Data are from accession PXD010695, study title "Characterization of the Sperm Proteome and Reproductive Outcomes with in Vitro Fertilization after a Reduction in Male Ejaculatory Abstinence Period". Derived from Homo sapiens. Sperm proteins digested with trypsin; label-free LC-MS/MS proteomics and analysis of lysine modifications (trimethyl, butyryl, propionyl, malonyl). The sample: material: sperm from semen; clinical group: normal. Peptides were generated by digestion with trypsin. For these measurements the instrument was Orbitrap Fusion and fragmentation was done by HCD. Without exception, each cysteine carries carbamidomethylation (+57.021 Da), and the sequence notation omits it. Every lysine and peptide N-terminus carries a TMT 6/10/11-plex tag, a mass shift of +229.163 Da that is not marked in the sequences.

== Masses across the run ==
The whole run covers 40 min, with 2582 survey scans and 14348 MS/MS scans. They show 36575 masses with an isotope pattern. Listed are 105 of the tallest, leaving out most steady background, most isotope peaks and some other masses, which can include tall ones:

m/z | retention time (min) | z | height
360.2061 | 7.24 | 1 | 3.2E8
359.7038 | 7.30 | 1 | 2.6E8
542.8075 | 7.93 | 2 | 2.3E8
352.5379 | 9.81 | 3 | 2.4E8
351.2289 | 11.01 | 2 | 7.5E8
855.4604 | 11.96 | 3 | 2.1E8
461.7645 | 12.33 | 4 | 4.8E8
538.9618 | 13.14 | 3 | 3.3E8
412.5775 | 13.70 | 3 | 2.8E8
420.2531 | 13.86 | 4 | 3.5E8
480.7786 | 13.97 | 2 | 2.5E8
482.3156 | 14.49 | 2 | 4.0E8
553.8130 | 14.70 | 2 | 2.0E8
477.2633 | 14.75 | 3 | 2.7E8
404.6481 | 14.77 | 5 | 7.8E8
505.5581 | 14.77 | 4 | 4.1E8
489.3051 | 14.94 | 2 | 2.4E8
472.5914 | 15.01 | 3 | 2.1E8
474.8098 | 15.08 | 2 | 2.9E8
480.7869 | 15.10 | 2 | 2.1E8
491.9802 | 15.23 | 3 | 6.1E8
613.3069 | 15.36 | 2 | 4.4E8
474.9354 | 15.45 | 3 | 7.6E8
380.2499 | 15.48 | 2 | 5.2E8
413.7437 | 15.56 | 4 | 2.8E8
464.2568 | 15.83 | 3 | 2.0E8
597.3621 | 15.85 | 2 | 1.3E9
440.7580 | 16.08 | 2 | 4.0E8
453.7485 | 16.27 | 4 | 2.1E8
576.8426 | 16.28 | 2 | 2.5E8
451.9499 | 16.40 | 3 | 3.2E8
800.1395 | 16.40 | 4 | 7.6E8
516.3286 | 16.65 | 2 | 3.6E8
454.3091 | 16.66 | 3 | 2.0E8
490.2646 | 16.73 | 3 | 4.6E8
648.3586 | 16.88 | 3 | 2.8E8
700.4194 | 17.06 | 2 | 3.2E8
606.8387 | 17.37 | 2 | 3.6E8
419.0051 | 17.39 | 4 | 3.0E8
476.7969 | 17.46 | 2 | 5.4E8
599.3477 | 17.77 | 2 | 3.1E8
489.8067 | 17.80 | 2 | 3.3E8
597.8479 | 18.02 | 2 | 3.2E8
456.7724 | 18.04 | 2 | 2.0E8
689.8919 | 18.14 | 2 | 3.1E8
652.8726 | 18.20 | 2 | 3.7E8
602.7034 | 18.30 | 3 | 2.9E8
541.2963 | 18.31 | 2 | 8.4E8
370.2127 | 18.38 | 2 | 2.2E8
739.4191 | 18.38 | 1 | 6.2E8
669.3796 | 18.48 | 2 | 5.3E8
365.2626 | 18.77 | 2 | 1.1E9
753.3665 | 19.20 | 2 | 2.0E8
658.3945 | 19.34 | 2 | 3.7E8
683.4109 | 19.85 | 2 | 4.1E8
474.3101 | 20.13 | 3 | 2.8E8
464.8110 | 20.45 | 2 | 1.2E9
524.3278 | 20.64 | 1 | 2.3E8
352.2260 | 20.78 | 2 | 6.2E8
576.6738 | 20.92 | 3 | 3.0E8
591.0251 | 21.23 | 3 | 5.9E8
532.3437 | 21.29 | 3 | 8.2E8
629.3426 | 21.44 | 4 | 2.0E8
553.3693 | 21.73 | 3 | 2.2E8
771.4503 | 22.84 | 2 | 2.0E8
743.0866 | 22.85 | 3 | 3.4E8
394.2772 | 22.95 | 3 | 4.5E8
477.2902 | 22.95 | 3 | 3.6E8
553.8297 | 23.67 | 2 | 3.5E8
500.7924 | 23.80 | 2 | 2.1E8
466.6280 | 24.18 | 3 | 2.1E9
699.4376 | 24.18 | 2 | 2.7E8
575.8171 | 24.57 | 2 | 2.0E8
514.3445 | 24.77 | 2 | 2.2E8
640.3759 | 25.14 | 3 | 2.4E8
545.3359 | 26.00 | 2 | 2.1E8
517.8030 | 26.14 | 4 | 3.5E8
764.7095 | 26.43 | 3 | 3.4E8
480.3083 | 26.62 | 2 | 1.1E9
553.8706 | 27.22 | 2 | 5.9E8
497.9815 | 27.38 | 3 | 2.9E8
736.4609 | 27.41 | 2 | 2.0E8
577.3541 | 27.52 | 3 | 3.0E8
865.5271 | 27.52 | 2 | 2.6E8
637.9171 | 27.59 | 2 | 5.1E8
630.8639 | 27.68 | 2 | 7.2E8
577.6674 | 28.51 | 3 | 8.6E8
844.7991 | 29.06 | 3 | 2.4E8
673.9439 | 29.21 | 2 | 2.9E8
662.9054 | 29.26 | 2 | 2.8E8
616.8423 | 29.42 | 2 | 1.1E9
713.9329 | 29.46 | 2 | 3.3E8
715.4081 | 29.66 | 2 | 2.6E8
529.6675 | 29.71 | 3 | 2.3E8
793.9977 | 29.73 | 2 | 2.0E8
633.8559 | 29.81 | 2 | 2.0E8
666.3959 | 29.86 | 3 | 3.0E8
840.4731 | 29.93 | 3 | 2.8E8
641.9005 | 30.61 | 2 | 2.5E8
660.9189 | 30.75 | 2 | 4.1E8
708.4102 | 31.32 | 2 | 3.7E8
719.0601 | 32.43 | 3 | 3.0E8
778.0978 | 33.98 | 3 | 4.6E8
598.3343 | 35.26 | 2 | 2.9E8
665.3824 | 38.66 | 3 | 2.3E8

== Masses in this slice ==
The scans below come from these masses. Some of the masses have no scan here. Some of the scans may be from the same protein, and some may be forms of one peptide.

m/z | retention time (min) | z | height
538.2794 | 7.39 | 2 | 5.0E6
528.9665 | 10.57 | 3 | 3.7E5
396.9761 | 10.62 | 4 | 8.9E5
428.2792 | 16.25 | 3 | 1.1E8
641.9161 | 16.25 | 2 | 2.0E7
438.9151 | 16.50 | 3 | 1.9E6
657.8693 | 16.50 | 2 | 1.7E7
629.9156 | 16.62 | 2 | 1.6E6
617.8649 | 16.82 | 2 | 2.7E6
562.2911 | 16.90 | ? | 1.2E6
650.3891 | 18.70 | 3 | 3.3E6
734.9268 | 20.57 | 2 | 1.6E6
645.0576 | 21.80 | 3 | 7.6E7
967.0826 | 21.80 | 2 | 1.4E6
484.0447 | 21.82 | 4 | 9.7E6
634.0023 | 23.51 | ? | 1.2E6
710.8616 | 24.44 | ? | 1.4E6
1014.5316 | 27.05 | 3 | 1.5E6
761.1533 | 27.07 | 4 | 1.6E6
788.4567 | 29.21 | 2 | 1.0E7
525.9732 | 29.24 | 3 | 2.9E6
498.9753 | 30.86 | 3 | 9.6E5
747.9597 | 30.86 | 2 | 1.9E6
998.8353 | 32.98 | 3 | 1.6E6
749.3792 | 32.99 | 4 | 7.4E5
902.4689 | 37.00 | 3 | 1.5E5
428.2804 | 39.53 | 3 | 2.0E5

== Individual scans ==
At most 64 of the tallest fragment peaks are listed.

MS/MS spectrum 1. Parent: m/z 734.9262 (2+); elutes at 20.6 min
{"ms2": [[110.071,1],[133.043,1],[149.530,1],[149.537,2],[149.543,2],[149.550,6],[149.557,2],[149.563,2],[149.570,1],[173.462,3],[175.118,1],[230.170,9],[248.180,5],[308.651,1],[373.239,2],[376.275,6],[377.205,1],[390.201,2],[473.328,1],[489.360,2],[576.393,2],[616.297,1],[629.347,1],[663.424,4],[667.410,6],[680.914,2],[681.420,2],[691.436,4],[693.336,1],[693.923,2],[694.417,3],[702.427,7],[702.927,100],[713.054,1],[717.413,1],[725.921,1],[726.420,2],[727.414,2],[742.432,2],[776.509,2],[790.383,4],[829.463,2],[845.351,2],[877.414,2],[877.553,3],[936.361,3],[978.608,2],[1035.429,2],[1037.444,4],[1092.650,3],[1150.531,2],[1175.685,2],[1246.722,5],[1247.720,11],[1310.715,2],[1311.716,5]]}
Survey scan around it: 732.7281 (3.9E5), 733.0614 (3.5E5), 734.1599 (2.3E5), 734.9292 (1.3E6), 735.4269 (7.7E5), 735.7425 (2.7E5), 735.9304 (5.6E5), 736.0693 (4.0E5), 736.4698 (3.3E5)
Assignment: M[Oxidation]NTTLSSLK
Confidence: 0.90
Lower-ranked matches: none
Explained peaks:
230.170 whole tag
376.275 y1
377.205 b1
489.360 y2
576.393 y3
629.347 b4-CH4SO
663.424 y4
693.336 b4
702.927 precursor-CH4SO++
725.921 precursor-H2O++
726.420 precursor-NH3++
742.432 b5-CH4SO
776.509 y5
829.463 b6-CH4SO
877.553 y6
978.608 y7
1092.650 y8

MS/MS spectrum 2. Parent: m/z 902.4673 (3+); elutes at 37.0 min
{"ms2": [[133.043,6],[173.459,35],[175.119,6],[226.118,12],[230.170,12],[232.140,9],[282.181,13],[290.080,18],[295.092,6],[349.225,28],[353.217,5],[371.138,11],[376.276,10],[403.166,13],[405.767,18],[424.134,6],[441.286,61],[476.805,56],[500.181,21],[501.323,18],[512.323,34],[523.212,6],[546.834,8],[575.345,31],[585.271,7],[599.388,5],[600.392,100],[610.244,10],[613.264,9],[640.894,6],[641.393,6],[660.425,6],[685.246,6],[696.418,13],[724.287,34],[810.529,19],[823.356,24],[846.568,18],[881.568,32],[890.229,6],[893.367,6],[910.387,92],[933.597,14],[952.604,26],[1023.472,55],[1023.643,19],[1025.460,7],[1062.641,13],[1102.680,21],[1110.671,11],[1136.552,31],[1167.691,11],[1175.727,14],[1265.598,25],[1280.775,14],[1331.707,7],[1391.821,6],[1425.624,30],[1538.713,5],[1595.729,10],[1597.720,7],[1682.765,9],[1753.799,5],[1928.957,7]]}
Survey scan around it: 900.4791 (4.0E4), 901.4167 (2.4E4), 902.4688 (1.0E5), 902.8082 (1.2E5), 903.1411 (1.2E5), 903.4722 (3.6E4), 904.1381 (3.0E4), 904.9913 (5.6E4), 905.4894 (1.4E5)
Assignment: ASIVPLAAASGLCELLSVNSCMGR
Confidence: 0.99
Lower-ranked matches: none
Explained peaks:
133.043 imm(C(cam))
175.119 y1
230.170 whole tag
232.140 y2
282.181 internal PLA
290.080 internal CE
353.217 internal PLAA
403.166 internal LCE
501.323 b3
523.212 y4
600.392 b4
610.244 y5
724.287 y6
810.529 b6
823.356 y7
881.568 b7
893.367 y8-NH3
910.387 y8
952.604 b8
1023.472 y9
1023.643 b9
1110.671 b10
1136.552 y10
1167.691 b11
1265.598 y11
1280.775 b12
1425.624 y12
1538.713 y13
1595.729 y14
1682.765 y15
1753.799 y16

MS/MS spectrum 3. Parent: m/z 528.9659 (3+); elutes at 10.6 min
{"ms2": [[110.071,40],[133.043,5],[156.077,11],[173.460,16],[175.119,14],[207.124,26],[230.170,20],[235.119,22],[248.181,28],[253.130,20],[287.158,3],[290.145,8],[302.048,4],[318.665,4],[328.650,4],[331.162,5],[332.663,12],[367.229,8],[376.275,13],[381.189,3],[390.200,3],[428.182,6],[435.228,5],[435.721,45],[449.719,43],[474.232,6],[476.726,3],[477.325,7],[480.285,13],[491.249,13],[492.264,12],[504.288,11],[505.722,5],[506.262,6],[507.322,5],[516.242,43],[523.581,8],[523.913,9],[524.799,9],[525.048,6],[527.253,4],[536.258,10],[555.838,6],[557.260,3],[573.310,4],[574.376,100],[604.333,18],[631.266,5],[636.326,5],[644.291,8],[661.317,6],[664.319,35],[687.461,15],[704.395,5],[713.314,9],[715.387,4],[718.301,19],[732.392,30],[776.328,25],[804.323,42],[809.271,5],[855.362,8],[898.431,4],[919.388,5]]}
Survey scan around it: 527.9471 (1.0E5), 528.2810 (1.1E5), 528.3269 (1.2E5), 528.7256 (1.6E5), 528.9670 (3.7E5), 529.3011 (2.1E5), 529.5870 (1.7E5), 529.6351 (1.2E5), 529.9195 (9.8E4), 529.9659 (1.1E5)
Assignment: HHCPHLPTK
Confidence: 0.99
Lower-ranked matches: none
Explained peaks:
110.071 imm(H)
133.043 imm(C(cam))
230.170 whole tag
332.663 b3++
367.229 b1
376.275 y1
381.189 b4++
449.719 b5++
477.325 y2
504.288 b2
506.262 b6++
574.376 y3
636.326 a3
664.319 b3
687.461 y4
898.431 b5

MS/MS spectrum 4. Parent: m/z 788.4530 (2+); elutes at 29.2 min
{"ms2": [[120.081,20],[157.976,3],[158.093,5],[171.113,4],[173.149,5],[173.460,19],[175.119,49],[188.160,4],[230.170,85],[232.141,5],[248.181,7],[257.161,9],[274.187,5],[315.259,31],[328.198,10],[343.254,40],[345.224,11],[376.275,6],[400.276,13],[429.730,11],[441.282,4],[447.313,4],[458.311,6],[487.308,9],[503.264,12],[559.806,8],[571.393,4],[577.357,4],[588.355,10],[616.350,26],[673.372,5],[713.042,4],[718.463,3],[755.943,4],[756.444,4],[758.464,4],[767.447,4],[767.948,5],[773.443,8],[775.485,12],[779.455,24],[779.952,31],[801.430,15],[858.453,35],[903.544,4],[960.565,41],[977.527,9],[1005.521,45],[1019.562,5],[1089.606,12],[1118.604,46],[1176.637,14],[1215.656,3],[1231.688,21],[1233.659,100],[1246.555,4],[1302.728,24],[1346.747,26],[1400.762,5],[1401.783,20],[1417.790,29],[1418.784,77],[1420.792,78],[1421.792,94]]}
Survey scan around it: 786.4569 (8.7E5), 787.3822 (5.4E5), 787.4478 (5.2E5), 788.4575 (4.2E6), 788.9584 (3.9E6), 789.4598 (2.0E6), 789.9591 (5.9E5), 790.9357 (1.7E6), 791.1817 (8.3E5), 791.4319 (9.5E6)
Assignment: IGSEGQGFLIAVR
Confidence: 0.99
Lower-ranked matches: none
Explained peaks:
120.081 imm(F)
158.093 y1-NH3
171.113 internal AV
175.119 y1
230.170 whole tag
257.161 y2-NH3
274.187 y2
315.259 a1
328.198 y3-NH3
343.254 b1
345.224 y3
400.276 b2
441.282 y4-NH3
458.311 y4
487.308 b3
571.393 y5
588.355 a4
616.350 b4
673.372 b5
718.463 y6
775.485 y7
779.455 precursor-H2O++
779.952 precursor-H2O++ isotope
801.430 b6
858.453 b7
903.544 y8
960.565 y9
977.527 a8
1005.521 b8
1089.606 y10
1118.604 b9
1176.637 y11
1215.656 y12-H2O
1231.688 b10
1233.659 y12
1302.728 b11
1401.783 b12

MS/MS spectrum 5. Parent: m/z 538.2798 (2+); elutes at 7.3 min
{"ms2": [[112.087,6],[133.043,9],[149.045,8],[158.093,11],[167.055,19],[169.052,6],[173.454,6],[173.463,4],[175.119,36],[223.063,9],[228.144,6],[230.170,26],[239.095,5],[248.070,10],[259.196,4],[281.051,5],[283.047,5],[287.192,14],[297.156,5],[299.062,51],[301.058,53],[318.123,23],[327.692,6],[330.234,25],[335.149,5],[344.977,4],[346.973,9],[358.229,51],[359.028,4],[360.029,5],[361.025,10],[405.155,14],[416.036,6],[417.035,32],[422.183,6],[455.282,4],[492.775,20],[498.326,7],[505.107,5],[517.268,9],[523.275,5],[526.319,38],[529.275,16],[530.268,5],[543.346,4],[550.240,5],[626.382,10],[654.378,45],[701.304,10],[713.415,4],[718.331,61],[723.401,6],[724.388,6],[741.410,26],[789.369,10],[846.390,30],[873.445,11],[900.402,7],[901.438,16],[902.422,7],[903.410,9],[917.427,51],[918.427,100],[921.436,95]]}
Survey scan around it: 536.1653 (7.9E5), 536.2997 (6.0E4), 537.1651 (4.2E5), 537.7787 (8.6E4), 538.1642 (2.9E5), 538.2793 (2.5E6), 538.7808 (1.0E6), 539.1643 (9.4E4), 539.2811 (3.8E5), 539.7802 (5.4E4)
Assignment: GAPAQSCR
Confidence: 0.99
Lower-ranked matches: none
Explained peaks:
112.087 imm(R-NH3)
133.043 imm(C(cam))
158.093 y1-NH3
175.119 y1
230.170 whole tag
259.196 a1
287.192 b1
297.156 internal PAQ
318.123 y2-NH3
330.234 a2
335.149 y2
358.229 b2
405.155 y3-NH3
422.183 y3
455.282 b3
498.326 a4
526.319 b4
529.275 precursor-H2O++
550.240 y4
626.382 a5
654.378 b5
701.304 y6-NH3
713.415 a6
718.331 y6
723.401 b6-H2O
724.388 b6-NH3
741.410 b6
789.369 y7
873.445 a7
901.438 b7

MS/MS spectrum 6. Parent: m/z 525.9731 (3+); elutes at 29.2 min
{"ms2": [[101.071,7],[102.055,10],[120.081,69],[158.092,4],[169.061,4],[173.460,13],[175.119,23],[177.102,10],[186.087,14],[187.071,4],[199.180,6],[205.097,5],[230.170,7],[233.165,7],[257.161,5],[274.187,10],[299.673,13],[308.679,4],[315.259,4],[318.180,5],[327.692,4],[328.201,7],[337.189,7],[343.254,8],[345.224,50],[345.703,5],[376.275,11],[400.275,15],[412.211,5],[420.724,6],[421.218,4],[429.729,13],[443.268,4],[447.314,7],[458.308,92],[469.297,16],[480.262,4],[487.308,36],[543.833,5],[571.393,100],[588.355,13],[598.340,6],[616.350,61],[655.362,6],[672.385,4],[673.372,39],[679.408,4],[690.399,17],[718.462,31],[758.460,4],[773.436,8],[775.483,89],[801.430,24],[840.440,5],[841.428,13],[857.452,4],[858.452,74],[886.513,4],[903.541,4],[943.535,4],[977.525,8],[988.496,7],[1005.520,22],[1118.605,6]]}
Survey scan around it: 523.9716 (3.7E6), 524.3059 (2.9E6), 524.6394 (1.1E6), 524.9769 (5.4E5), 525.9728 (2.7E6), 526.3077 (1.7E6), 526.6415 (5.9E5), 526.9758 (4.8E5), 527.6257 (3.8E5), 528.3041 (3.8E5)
Same neutral mass as scan 4, in a different charge state and at about the same time. The peaks in common include scan 4's y1, y2, y3, y4, y5, y6, y7 and y8.
Assignment: IGSEGQGFLIAVR
Confidence: 0.99
Lower-ranked matches: none
Explained peaks:
101.071 imm(Q)
102.055 imm(E)
120.081 imm(F)
158.092 y1-NH3
169.061 internal EG-H2O
175.119 y1
177.102 internal GF-CO
186.087 internal GQ
187.071 internal EG
205.097 internal GF
230.170 whole tag
257.161 y2-NH3
274.187 y2
315.259 a1
318.180 internal GFL
328.201 y3-NH3
343.254 b1
345.224 y3
400.275 b2
458.308 y4
469.297 b3-H2O
487.308 b3
571.393 y5
588.355 a4
598.340 b4-H2O
616.350 b4
655.362 b5-H2O
673.372 b5
718.462 y6
758.460 y7-NH3
773.436 a6
775.483 y7
801.430 b6
840.440 b7-H2O
841.428 b7-NH3
858.452 b7
886.513 y8-NH3
903.541 y8
943.535 y9-NH3
977.525 a8
988.496 b8-NH3
1005.520 b8
1118.605 b9

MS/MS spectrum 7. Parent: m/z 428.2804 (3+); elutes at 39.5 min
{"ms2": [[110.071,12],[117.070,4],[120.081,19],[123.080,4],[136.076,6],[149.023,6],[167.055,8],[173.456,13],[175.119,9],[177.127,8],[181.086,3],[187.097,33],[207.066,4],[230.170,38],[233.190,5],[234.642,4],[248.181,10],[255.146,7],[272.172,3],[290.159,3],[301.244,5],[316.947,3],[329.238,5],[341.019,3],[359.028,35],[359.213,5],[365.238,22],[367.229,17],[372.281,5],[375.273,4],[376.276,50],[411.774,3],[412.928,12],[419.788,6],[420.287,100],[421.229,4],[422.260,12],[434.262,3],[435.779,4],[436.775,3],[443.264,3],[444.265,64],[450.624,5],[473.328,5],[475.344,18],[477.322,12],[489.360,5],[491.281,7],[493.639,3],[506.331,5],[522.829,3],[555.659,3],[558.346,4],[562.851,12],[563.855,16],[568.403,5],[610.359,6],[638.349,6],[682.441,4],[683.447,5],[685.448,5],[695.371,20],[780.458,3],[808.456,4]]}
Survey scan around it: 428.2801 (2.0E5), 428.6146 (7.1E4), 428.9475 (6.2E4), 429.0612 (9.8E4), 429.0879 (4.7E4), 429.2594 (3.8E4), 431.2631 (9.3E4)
Assignment: VDPIKPR
Confidence: 0.80
Lower-ranked matches: none
Explained peaks:
175.119 y1
230.170 whole tag
255.146 y2-NH3
272.172 y2
301.244 a1
329.238 b1
411.774 y5-NH3++
420.287 y5++
444.265 b2
506.331 b5++
568.403 internal PIK

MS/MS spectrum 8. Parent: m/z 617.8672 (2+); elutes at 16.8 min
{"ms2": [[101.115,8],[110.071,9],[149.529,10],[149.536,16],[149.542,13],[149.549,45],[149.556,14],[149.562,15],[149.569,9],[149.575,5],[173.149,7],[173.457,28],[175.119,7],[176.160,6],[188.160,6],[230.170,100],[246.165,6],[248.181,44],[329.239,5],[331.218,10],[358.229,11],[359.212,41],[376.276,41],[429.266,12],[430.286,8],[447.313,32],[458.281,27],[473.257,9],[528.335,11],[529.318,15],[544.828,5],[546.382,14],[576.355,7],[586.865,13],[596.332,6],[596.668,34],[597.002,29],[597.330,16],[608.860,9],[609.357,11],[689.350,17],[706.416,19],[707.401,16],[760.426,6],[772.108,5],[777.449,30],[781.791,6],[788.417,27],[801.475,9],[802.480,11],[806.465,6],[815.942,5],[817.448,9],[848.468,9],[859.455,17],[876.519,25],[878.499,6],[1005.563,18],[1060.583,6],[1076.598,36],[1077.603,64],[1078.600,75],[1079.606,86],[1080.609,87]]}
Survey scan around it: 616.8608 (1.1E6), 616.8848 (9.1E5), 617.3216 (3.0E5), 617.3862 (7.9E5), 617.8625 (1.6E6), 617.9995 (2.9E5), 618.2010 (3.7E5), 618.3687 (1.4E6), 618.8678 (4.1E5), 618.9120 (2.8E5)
Assignment: EVACVAK
Confidence: 0.99
Lower-ranked matches: none
Explained peaks:
230.170 whole tag
331.218 a1
359.212 b1
376.276 y1
430.286 a2
447.313 y2
458.281 b2
529.318 b3
546.382 y3
608.860 precursor-H2O++
609.357 precursor-NH3++
689.350 b4
706.416 y4
760.426 y5-NH3
777.449 y5
788.417 b5
859.455 b6
876.519 y6

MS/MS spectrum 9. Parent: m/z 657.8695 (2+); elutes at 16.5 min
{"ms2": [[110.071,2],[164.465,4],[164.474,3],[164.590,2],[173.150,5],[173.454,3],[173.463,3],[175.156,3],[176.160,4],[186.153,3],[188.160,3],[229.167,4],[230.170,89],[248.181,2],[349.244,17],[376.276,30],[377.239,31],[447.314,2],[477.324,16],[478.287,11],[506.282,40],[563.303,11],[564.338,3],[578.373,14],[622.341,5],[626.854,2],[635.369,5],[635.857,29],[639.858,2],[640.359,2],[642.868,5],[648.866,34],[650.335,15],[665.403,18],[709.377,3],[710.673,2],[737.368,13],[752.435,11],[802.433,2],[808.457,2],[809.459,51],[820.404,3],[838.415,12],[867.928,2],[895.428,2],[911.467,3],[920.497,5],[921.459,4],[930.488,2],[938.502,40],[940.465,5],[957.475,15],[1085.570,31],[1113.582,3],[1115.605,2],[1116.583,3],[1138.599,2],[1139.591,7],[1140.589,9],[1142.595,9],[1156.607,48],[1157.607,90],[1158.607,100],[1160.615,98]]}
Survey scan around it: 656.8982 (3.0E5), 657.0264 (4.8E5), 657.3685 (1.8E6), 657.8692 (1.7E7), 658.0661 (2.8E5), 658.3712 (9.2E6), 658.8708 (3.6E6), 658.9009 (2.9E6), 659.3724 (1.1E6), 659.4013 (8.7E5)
Assignment: FEGSSTTK
Confidence: 0.99
Lower-ranked matches: none
Explained peaks:
230.170 whole tag
349.244 a1
376.276 y1
377.239 b1
477.324 y2
478.287 a2
506.282 b2
563.303 b3
578.373 y3
622.341 a4
648.866 precursor-H2O++
650.335 b4
665.403 y4
709.377 a5
737.368 b5
752.435 y5
809.459 y6
820.404 b6-H2O
838.415 b6
920.497 y7-H2O
921.459 b7-H2O
938.502 y7

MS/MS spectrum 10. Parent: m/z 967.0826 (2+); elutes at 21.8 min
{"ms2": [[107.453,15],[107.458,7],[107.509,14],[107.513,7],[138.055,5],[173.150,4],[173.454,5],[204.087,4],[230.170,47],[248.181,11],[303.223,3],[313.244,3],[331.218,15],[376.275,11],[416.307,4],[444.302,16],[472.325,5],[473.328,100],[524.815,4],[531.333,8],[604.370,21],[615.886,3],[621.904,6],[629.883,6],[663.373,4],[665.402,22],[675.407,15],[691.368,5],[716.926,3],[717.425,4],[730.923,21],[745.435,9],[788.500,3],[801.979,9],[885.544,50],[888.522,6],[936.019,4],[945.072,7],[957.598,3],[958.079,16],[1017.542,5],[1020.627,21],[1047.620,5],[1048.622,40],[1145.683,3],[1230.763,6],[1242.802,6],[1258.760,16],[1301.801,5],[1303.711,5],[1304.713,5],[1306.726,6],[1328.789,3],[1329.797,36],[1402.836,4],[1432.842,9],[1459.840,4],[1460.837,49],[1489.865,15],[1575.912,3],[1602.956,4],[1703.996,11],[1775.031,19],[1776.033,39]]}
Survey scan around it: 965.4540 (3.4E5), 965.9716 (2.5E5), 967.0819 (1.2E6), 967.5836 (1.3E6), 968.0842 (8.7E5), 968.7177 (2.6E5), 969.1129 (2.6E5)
Assignment: TISCKPLAMPK
Confidence: 0.99
Lower-ranked matches: none
Explained peaks:
230.170 whole tag
303.223 a1
331.218 b1
376.275 y1
416.307 a2
444.302 b2
473.328 y2
524.815 b5++
531.333 b3
604.370 y3
621.904 y7++
629.883 b7++
663.373 a4
665.402 b8++
675.407 y4
691.368 b4
730.923 b9++
745.435 y9++
801.979 y10++
885.544 y6
958.079 precursor-H2O++
1020.627 a5
1048.622 b5
1145.683 b6
1230.763 a7
1242.802 y7
1258.760 b7
1301.801 a8
1329.797 b8
1402.836 y8
1432.842 a9
1460.837 b9
1489.865 y9
1602.956 y10

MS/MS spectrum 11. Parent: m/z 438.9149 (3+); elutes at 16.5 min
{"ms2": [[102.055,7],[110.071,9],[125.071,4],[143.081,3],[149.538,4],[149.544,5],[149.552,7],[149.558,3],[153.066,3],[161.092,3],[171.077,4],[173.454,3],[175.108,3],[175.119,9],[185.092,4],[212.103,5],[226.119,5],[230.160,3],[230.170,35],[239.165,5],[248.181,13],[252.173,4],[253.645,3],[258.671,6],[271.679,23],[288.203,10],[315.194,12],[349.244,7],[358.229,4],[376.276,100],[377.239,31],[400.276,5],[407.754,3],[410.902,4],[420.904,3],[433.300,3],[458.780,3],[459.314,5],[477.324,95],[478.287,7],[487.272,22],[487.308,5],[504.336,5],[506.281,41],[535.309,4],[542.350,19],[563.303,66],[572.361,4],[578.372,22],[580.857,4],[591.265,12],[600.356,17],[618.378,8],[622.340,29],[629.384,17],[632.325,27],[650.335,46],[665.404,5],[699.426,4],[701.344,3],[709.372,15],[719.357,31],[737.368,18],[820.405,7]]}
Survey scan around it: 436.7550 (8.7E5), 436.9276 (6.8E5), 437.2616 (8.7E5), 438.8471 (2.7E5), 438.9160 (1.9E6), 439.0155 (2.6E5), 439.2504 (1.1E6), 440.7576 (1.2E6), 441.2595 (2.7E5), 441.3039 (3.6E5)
Same neutral mass as scan 9, in a different charge state and at about the same time. Shared peaks include scan 9's b2, b3, b4, b5, y1, y2, y3 and y4.
Assignment: FEGSSTTK
Confidence: 0.99
Lower-ranked matches: none
Explained peaks:
102.055 imm(E)
230.160 y2-H2O++
230.170 whole tag
239.165 y2++
349.244 a1
376.276 y1
377.239 b1
459.314 y2-H2O
477.324 y2
478.287 a2
506.281 b2
535.309 a3
563.303 b3
578.372 y3
622.340 a4
632.325 b4-H2O
650.335 b4
665.404 y4
709.372 a5
719.357 b5-H2O
737.368 b5
820.405 b6-H2O

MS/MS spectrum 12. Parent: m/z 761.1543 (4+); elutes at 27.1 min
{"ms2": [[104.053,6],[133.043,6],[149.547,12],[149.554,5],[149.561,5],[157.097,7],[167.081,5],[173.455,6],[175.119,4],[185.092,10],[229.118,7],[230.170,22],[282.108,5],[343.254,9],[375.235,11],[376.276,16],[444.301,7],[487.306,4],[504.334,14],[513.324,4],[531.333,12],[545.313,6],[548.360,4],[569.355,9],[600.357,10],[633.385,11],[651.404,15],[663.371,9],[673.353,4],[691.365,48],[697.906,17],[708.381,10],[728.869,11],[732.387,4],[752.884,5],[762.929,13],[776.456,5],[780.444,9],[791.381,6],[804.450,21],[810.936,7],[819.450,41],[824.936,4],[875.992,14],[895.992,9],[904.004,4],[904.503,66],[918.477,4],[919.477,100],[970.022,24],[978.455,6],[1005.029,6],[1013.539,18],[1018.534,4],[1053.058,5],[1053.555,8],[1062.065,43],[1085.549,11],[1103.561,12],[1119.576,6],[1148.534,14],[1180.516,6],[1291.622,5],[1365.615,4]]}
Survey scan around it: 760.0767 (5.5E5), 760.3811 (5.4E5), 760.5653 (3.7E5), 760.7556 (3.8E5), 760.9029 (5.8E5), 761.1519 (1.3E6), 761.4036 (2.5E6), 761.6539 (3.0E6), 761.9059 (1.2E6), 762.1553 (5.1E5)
Assignment: LTSCIDPSMGLNEEQKEFQK
Confidence: 0.99
Lower-ranked matches: none
Explained peaks:
104.053 imm(M)
133.043 imm(C(cam))
157.097 internal PS-CO
167.081 internal PS-H2O
185.092 internal PS
229.118 internal ID
230.170 whole tag
343.254 b1
376.276 y1
444.301 b2
487.306 y2-NH3
504.334 y2
513.324 b3-H2O
531.333 b3
569.355 y5++
633.385 y6++
651.404 y3
663.371 a4
673.353 b4-H2O
691.365 b4
697.906 y7++
708.381 y14+++
776.456 a5
780.444 y4
804.450 b5
810.936 y9-NH3++
819.450 y9++
875.992 y10++
895.992 y11-NH3++
904.503 y11++
919.477 b6
970.022 y12++
1005.029 y13-NH3++
1013.539 y13++
1053.058 y14-H2O++
1053.555 y14-NH3++
1062.065 y14++
1085.549 b8-H2O
1103.561 b8
1119.576 y15++
1291.622 b10

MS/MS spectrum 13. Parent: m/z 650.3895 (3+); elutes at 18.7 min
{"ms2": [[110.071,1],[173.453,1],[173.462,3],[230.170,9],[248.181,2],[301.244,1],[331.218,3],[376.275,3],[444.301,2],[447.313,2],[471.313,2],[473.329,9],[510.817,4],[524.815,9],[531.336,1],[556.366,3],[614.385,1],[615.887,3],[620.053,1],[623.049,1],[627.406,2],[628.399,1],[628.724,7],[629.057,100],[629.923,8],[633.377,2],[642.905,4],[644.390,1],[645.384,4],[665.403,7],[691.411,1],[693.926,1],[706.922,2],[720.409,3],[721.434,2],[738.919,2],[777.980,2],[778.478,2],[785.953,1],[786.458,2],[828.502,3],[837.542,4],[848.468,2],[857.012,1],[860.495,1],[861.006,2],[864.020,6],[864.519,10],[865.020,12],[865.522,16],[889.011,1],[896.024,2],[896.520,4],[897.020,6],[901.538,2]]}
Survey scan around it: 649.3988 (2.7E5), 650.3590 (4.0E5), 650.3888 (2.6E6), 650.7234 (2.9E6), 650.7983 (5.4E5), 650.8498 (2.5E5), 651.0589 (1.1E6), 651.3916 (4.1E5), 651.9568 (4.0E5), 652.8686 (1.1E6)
Relative to scan 10, this peptide measures about 16.00 Da heavier. The peaks in common include that scan's b1, b2, b3, b5++, b8++, y1 and y2. Shifted by that mass, divided by the ion's charge: scan 10's b9++ to 738.919, y6 to 901.538.
Assignment: TISCKPLAM[Oxidation]PK
Confidence: 0.90
Lower-ranked matches: none
Explained peaks:
230.170 whole tag
331.218 b1
376.275 y1
444.301 b2
473.329 y2
524.815 b5++
531.336 b3
556.366 y3-CH4SO
627.406 y4-CH4SO
629.057 precursor-CH4SO+++
644.390 precursor-H2O+++
665.403 b8++
738.919 b9++
837.542 y6-CH4SO
901.538 y6

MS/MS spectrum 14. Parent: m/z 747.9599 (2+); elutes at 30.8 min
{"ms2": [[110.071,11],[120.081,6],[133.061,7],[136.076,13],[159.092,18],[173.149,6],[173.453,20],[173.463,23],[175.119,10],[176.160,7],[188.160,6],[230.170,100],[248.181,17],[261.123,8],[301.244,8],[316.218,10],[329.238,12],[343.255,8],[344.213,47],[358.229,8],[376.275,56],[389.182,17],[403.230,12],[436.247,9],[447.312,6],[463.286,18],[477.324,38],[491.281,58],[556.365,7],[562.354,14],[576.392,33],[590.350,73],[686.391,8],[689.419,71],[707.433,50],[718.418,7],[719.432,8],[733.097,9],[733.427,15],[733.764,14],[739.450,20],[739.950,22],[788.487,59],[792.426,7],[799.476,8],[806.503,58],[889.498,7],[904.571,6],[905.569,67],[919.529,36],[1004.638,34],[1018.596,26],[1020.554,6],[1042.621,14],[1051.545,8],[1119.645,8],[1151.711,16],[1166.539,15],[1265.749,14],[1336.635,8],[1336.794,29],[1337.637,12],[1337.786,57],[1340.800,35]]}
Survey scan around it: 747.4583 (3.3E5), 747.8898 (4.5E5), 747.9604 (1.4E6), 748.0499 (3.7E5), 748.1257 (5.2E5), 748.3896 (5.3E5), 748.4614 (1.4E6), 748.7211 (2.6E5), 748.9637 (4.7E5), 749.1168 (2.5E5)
Assignment: NFVVVMVTK
Confidence: 0.99
Lower-ranked matches: none
Explained peaks:
120.081 imm(F)
230.170 whole tag
316.218 a1
344.213 b1
376.275 y1
463.286 a2
477.324 y2
491.281 b2
562.354 a3
576.392 y3
590.350 b3
689.419 b4
707.433 y4
739.450 precursor-NH3++
739.950 precursor-NH3++ isotope
788.487 b5
806.503 y5
905.569 y6
919.529 b6
1004.638 y7
1018.596 b7
1119.645 b8
1151.711 y8

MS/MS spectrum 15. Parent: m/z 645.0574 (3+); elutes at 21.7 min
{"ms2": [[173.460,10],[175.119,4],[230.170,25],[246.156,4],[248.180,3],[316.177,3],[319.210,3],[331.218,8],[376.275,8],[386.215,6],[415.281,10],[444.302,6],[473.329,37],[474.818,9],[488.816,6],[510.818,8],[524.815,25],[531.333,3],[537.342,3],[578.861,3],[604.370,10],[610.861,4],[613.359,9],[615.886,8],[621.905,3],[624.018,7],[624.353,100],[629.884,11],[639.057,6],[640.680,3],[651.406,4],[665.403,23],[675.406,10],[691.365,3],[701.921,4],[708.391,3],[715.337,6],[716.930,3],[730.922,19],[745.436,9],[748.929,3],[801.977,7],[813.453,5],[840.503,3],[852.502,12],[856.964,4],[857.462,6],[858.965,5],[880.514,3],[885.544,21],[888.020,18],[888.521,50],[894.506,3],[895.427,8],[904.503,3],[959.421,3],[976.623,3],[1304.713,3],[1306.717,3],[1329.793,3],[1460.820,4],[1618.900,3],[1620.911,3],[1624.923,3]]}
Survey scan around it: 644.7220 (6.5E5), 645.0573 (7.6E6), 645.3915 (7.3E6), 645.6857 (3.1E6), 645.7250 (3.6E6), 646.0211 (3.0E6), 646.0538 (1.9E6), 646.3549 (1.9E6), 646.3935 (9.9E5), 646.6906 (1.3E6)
The same neutral mass as scan 10, in a different charge state and at about the same time. Shared peaks include scan 10's y1, y2, y3, y4, y6, y7++, y9++ and y10++.
Assignment: TISCKPLAMPK
Confidence: 0.99
Lower-ranked matches: none
Explained peaks:
230.170 whole tag
331.218 b1
376.275 y1
444.302 b2
473.329 y2
524.815 b5++
531.333 b3
604.370 y3
621.905 y7++
629.884 b7++
639.057 precursor-H2O+++
665.403 b8++
675.406 y4
691.365 b4
701.921 y8++
730.922 b9++
745.436 y9++
801.977 y10++
885.544 y6
1329.793 b8

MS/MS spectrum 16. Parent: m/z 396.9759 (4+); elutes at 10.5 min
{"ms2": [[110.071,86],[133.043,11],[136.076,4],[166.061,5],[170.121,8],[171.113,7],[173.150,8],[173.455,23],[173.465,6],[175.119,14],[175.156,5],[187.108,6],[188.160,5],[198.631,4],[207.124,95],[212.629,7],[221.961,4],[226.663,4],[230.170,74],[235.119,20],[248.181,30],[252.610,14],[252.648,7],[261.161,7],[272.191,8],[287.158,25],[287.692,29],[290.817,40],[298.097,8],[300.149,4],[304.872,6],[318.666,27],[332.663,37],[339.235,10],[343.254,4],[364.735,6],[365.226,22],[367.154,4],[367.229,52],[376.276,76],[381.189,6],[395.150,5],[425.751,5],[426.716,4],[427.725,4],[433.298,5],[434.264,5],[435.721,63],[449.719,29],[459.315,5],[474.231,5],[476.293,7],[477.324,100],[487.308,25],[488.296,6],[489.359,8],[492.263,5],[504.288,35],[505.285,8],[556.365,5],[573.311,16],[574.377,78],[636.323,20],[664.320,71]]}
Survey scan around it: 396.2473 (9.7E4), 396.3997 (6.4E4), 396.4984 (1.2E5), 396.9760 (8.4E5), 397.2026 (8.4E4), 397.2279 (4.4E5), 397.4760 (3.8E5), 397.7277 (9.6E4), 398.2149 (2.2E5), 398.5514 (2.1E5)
Same neutral mass as scan 3, at another charge and at about the same time. Recurring here: scan 3's b2, b3, b3++, b4++, b5++, y1, y2 and y3.
Assignment: HHCPHLPTK
Confidence: 0.99
Lower-ranked matches: none
Explained peaks:
110.071 imm(H)
133.043 imm(C(cam))
207.124 internal PH-CO
230.170 whole tag
235.119 internal PH
252.648 b2++
287.692 y3++
298.097 internal HC
300.149 b5+++
332.663 b3++
339.235 a1
367.229 b1
376.276 y1
381.189 b4++
395.150 internal HCP
449.719 b5++
459.315 y2-H2O
476.293 a2
477.324 y2
504.288 b2
556.365 y3-H2O
574.377 y3
636.323 a3
664.320 b3

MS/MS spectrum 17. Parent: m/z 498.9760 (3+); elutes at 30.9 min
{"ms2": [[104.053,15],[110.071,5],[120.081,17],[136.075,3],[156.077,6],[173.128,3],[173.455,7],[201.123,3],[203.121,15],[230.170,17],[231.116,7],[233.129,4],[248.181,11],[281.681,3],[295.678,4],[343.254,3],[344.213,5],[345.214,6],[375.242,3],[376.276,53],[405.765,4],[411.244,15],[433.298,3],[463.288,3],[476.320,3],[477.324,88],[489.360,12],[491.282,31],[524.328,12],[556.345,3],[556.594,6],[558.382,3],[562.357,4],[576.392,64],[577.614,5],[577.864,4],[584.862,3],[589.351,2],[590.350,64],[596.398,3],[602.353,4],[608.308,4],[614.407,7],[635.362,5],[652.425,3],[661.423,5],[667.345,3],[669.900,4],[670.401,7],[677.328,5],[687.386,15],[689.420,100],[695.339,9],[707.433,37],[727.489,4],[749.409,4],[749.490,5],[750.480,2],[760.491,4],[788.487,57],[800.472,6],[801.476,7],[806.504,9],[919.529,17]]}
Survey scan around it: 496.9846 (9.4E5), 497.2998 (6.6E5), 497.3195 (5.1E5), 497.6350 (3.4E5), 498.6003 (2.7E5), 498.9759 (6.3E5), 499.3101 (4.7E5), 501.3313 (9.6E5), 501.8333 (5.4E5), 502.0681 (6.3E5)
Same neutral mass as scan 14, in a different charge state and at about the same time. The peaks in common include scan 14's b4, b5, b6, y1, y2, y3, y4 and y5.
Assignment: NFVVVMVTK
Confidence: 0.99
Lower-ranked matches: none
Explained peaks:
104.053 imm(M)
120.081 imm(F)
173.128 internal VT-CO
201.123 internal VT
203.121 internal VM-CO
230.170 whole tag
231.116 internal VM
344.213 b1
345.214 y4-H2O++
376.276 y1
463.288 a2
477.324 y2
491.282 b2
558.382 y3-H2O
562.357 a3
576.392 y3
590.350 b3
661.423 a4
689.420 b4
707.433 y4
760.491 a5
788.487 b5
806.504 y5
919.529 b6

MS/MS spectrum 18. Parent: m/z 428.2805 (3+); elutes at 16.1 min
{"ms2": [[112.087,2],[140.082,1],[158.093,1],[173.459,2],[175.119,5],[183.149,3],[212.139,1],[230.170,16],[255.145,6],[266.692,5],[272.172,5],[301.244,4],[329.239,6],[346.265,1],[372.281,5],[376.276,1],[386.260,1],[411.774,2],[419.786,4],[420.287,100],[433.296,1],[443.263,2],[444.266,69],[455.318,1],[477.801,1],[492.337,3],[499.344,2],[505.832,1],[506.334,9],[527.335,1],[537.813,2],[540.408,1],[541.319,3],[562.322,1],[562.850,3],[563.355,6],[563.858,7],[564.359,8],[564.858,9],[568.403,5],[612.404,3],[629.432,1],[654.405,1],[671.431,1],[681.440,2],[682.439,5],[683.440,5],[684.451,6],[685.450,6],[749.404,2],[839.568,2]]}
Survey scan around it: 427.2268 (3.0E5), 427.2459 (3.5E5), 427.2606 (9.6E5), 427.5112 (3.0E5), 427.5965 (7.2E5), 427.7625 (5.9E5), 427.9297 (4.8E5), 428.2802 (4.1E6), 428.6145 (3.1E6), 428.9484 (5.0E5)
Assignment: VDPIKPR
Confidence: 0.99
Lower-ranked matches: none
Explained peaks:
112.087 imm(R-NH3)
158.093 y1-NH3
175.119 y1
230.170 whole tag
255.145 y2-NH3
272.172 y2
301.244 a1
329.239 b1
411.774 y5-NH3++
420.287 y5++
444.266 b2
455.318 internal KP
477.801 y6++
506.334 b5++
541.319 b3
568.403 internal PIK
612.404 y3-NH3
629.432 y3
654.405 b4
839.568 y5

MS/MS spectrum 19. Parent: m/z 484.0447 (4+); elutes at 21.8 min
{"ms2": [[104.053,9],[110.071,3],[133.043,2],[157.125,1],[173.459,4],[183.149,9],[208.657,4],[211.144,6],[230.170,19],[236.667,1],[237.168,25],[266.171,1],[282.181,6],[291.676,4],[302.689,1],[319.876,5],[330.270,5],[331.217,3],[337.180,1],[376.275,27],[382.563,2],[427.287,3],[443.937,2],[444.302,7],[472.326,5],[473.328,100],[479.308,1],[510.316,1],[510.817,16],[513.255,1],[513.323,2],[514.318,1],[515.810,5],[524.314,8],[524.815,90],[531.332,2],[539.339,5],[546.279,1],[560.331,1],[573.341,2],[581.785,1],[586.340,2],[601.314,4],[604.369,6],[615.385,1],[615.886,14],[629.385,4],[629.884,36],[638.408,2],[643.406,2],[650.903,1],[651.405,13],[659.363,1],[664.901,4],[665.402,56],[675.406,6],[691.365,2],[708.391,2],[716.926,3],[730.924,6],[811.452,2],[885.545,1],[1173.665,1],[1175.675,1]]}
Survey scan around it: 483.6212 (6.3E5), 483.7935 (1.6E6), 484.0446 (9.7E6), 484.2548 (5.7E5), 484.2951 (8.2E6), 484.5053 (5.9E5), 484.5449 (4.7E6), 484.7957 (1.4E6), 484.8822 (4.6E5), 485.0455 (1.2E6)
Same neutral mass as scan 15, in a different charge state and at about the same time. The peaks in common include scan 15's b7++, b8++, b9++, y1, y2, y3, y4 and y6.
Assignment: TISCKPLAMPK
Confidence: 0.99
Lower-ranked matches: none
Explained peaks:
104.053 imm(M)
133.043 imm(C(cam))
183.149 internal PL-CO
211.144 internal PL
230.170 whole tag
237.168 y2++
282.181 internal PLA
302.689 y3++
331.217 b1
376.275 y1
444.302 b2
473.328 y2
513.323 b3-H2O
515.810 b5-H2O++
524.815 b5++
531.332 b3
573.341 b6++
604.369 y3
629.884 b7++
665.402 b8++
675.406 y4
691.365 b4
730.924 b9++
885.545 y6

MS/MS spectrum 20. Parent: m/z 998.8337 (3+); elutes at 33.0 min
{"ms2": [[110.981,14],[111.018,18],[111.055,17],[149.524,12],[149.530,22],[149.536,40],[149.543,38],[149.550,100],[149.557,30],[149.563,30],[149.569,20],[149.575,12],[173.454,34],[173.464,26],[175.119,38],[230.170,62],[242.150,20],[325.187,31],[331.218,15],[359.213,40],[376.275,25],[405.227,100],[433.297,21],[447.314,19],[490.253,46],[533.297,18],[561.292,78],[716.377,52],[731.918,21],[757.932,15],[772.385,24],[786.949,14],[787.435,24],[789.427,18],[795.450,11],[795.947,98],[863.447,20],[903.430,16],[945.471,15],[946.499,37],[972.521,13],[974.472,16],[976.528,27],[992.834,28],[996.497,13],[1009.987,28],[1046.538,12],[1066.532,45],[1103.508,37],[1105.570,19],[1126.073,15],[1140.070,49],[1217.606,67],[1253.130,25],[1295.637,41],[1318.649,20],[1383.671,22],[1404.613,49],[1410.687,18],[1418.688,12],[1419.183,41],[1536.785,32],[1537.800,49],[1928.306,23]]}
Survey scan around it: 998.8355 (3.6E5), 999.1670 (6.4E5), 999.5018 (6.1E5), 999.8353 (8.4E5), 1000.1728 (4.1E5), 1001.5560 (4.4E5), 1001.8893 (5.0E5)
Assignment: EMAPNMAEWDQKELFPVDVMR
Confidence: 0.99
Lower-ranked matches: none
Explained peaks:
175.119 y1
230.170 whole tag
331.218 a1
359.213 b1
405.227 y3
490.253 b2
533.297 a3
561.292 b3
716.377 y6
731.918 y10++
772.385 b5
786.949 y11-H2O++
787.435 y11-NH3++
795.947 y11++
863.447 y7
903.430 b6
945.471 b12++
946.499 y13++
974.472 b7
976.528 y8
992.834 precursor-H2O+++
1009.987 b13++
1046.538 y15++
1066.532 b14++
1103.508 b8
1105.570 y9
1140.070 b15++
1217.606 y18++
1253.130 y19++
1295.637 b18++
1318.649 y20++
1404.613 b10
1410.687 b20++

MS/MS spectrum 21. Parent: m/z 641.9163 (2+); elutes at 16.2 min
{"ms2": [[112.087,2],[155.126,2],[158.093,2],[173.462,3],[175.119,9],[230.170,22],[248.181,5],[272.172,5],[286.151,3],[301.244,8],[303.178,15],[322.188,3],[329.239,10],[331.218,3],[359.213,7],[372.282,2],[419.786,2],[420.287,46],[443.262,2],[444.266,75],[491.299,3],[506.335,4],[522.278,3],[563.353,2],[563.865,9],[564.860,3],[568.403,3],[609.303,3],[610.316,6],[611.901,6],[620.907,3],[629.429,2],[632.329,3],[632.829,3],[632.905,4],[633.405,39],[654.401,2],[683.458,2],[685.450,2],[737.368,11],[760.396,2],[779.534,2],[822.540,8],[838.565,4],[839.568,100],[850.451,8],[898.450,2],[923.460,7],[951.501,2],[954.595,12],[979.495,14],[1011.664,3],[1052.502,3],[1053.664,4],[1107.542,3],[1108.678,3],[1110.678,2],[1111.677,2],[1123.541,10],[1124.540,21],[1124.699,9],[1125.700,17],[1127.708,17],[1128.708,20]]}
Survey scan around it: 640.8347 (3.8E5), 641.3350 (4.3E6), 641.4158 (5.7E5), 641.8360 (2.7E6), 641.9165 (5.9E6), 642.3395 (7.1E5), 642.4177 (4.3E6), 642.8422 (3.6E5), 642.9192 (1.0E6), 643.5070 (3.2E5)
Same neutral mass as scan 18, at another charge and at about the same time. Shared peaks include scan 18's b2, b4, b5++, y1, y2, y3, y5 and y5++.
Assignment: VDPIKPR
Confidence: 0.98
Lower-ranked matches: none
Explained peaks:
112.087 imm(R-NH3)
158.093 y1-NH3
175.119 y1
230.170 whole tag
272.172 y2
301.244 a1
329.239 b1
420.287 y5++
444.266 b2
506.335 b5++
568.403 internal PIK
629.429 y3
632.905 precursor-H2O++
633.405 precursor-NH3++
654.401 b4
822.540 y5-NH3
839.568 y5
954.595 y6
1011.664 b5
Probable second peptide in the scan: EYSQLEQR/2 at m/z 641.34, with y2 303.178, b2 522.278, b4 737.368, y6 760.396, b5 850.451, y7 923.460, b6 979.495

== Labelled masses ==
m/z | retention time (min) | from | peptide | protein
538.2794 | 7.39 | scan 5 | GAPAQSCR | SAXO1
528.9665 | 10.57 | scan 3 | HHCPHLPTK | SAXO1
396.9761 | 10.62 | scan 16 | HHCPHLPTK | SAXO1
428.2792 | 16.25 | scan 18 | VDPIKPR | SAXO1
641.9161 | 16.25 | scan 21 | VDPIKPR | SAXO1
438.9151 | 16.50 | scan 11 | FEGSSTTK | SAXO1 (or a close relative)
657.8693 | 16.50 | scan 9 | FEGSSTTK | SAXO1 (or a close relative)
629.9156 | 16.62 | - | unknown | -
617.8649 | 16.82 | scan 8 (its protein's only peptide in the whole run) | EVACVAK | SPINT4 (rests on one peptide)
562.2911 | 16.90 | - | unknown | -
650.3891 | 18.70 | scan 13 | TISCKPLAM[Oxidation]PK | SAXO1
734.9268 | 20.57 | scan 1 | M[Oxidation]NTTLSSLK | PLA2G4A
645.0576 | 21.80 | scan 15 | TISCKPLAMPK | SAXO1
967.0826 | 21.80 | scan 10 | TISCKPLAMPK | SAXO1
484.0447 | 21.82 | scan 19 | TISCKPLAMPK | SAXO1
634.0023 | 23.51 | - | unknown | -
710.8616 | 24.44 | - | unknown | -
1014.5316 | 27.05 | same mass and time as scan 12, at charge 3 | LTSCIDPSMGLNEEQKEFQK | ACAD8
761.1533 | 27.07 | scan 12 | LTSCIDPSMGLNEEQKEFQK | ACAD8
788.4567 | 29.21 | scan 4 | IGSEGQGFLIAVR | ACAD8
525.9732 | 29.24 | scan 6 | IGSEGQGFLIAVR | ACAD8
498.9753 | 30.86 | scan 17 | NFVVVMVTK | RAD23B (or a close relative)
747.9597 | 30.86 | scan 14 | NFVVVMVTK | RAD23B (or a close relative)
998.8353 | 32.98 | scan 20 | EMAPNMAEWDQKELFPVDVMR | ACAD8
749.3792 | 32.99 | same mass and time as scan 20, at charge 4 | EMAPNMAEWDQKELFPVDVMR | ACAD8
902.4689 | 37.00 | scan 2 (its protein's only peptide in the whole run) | ASIVPLAAASGLCELLSVNSCMGR | MROH7 (rests on one peptide)
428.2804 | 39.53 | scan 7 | VDPIKPR (uncertain) | SAXO1, if the peptide is right

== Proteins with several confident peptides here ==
- Scans 3, 5, 9, 10, 11, 13, 15, 16, 18, 19 and 21: 5 peptides of Stabilizer of axonemal microtubules 1 (SAXO1, Q8IYX7). These scans cover residues 15-23, 117-123, 185-195, 316-323 and 334-341 of its 474 residues. 1 of the peptides could also come from a close relative. Scan 7 may belong here too.
- Scans 4, 6, 12 and 20: 3 peptides of Isobutyryl-CoA dehydrogenase, mitochondrial (ACAD8, Q9UKU7). These scans cover residues 31-50, 59-79 and 259-271 of its 415 residues.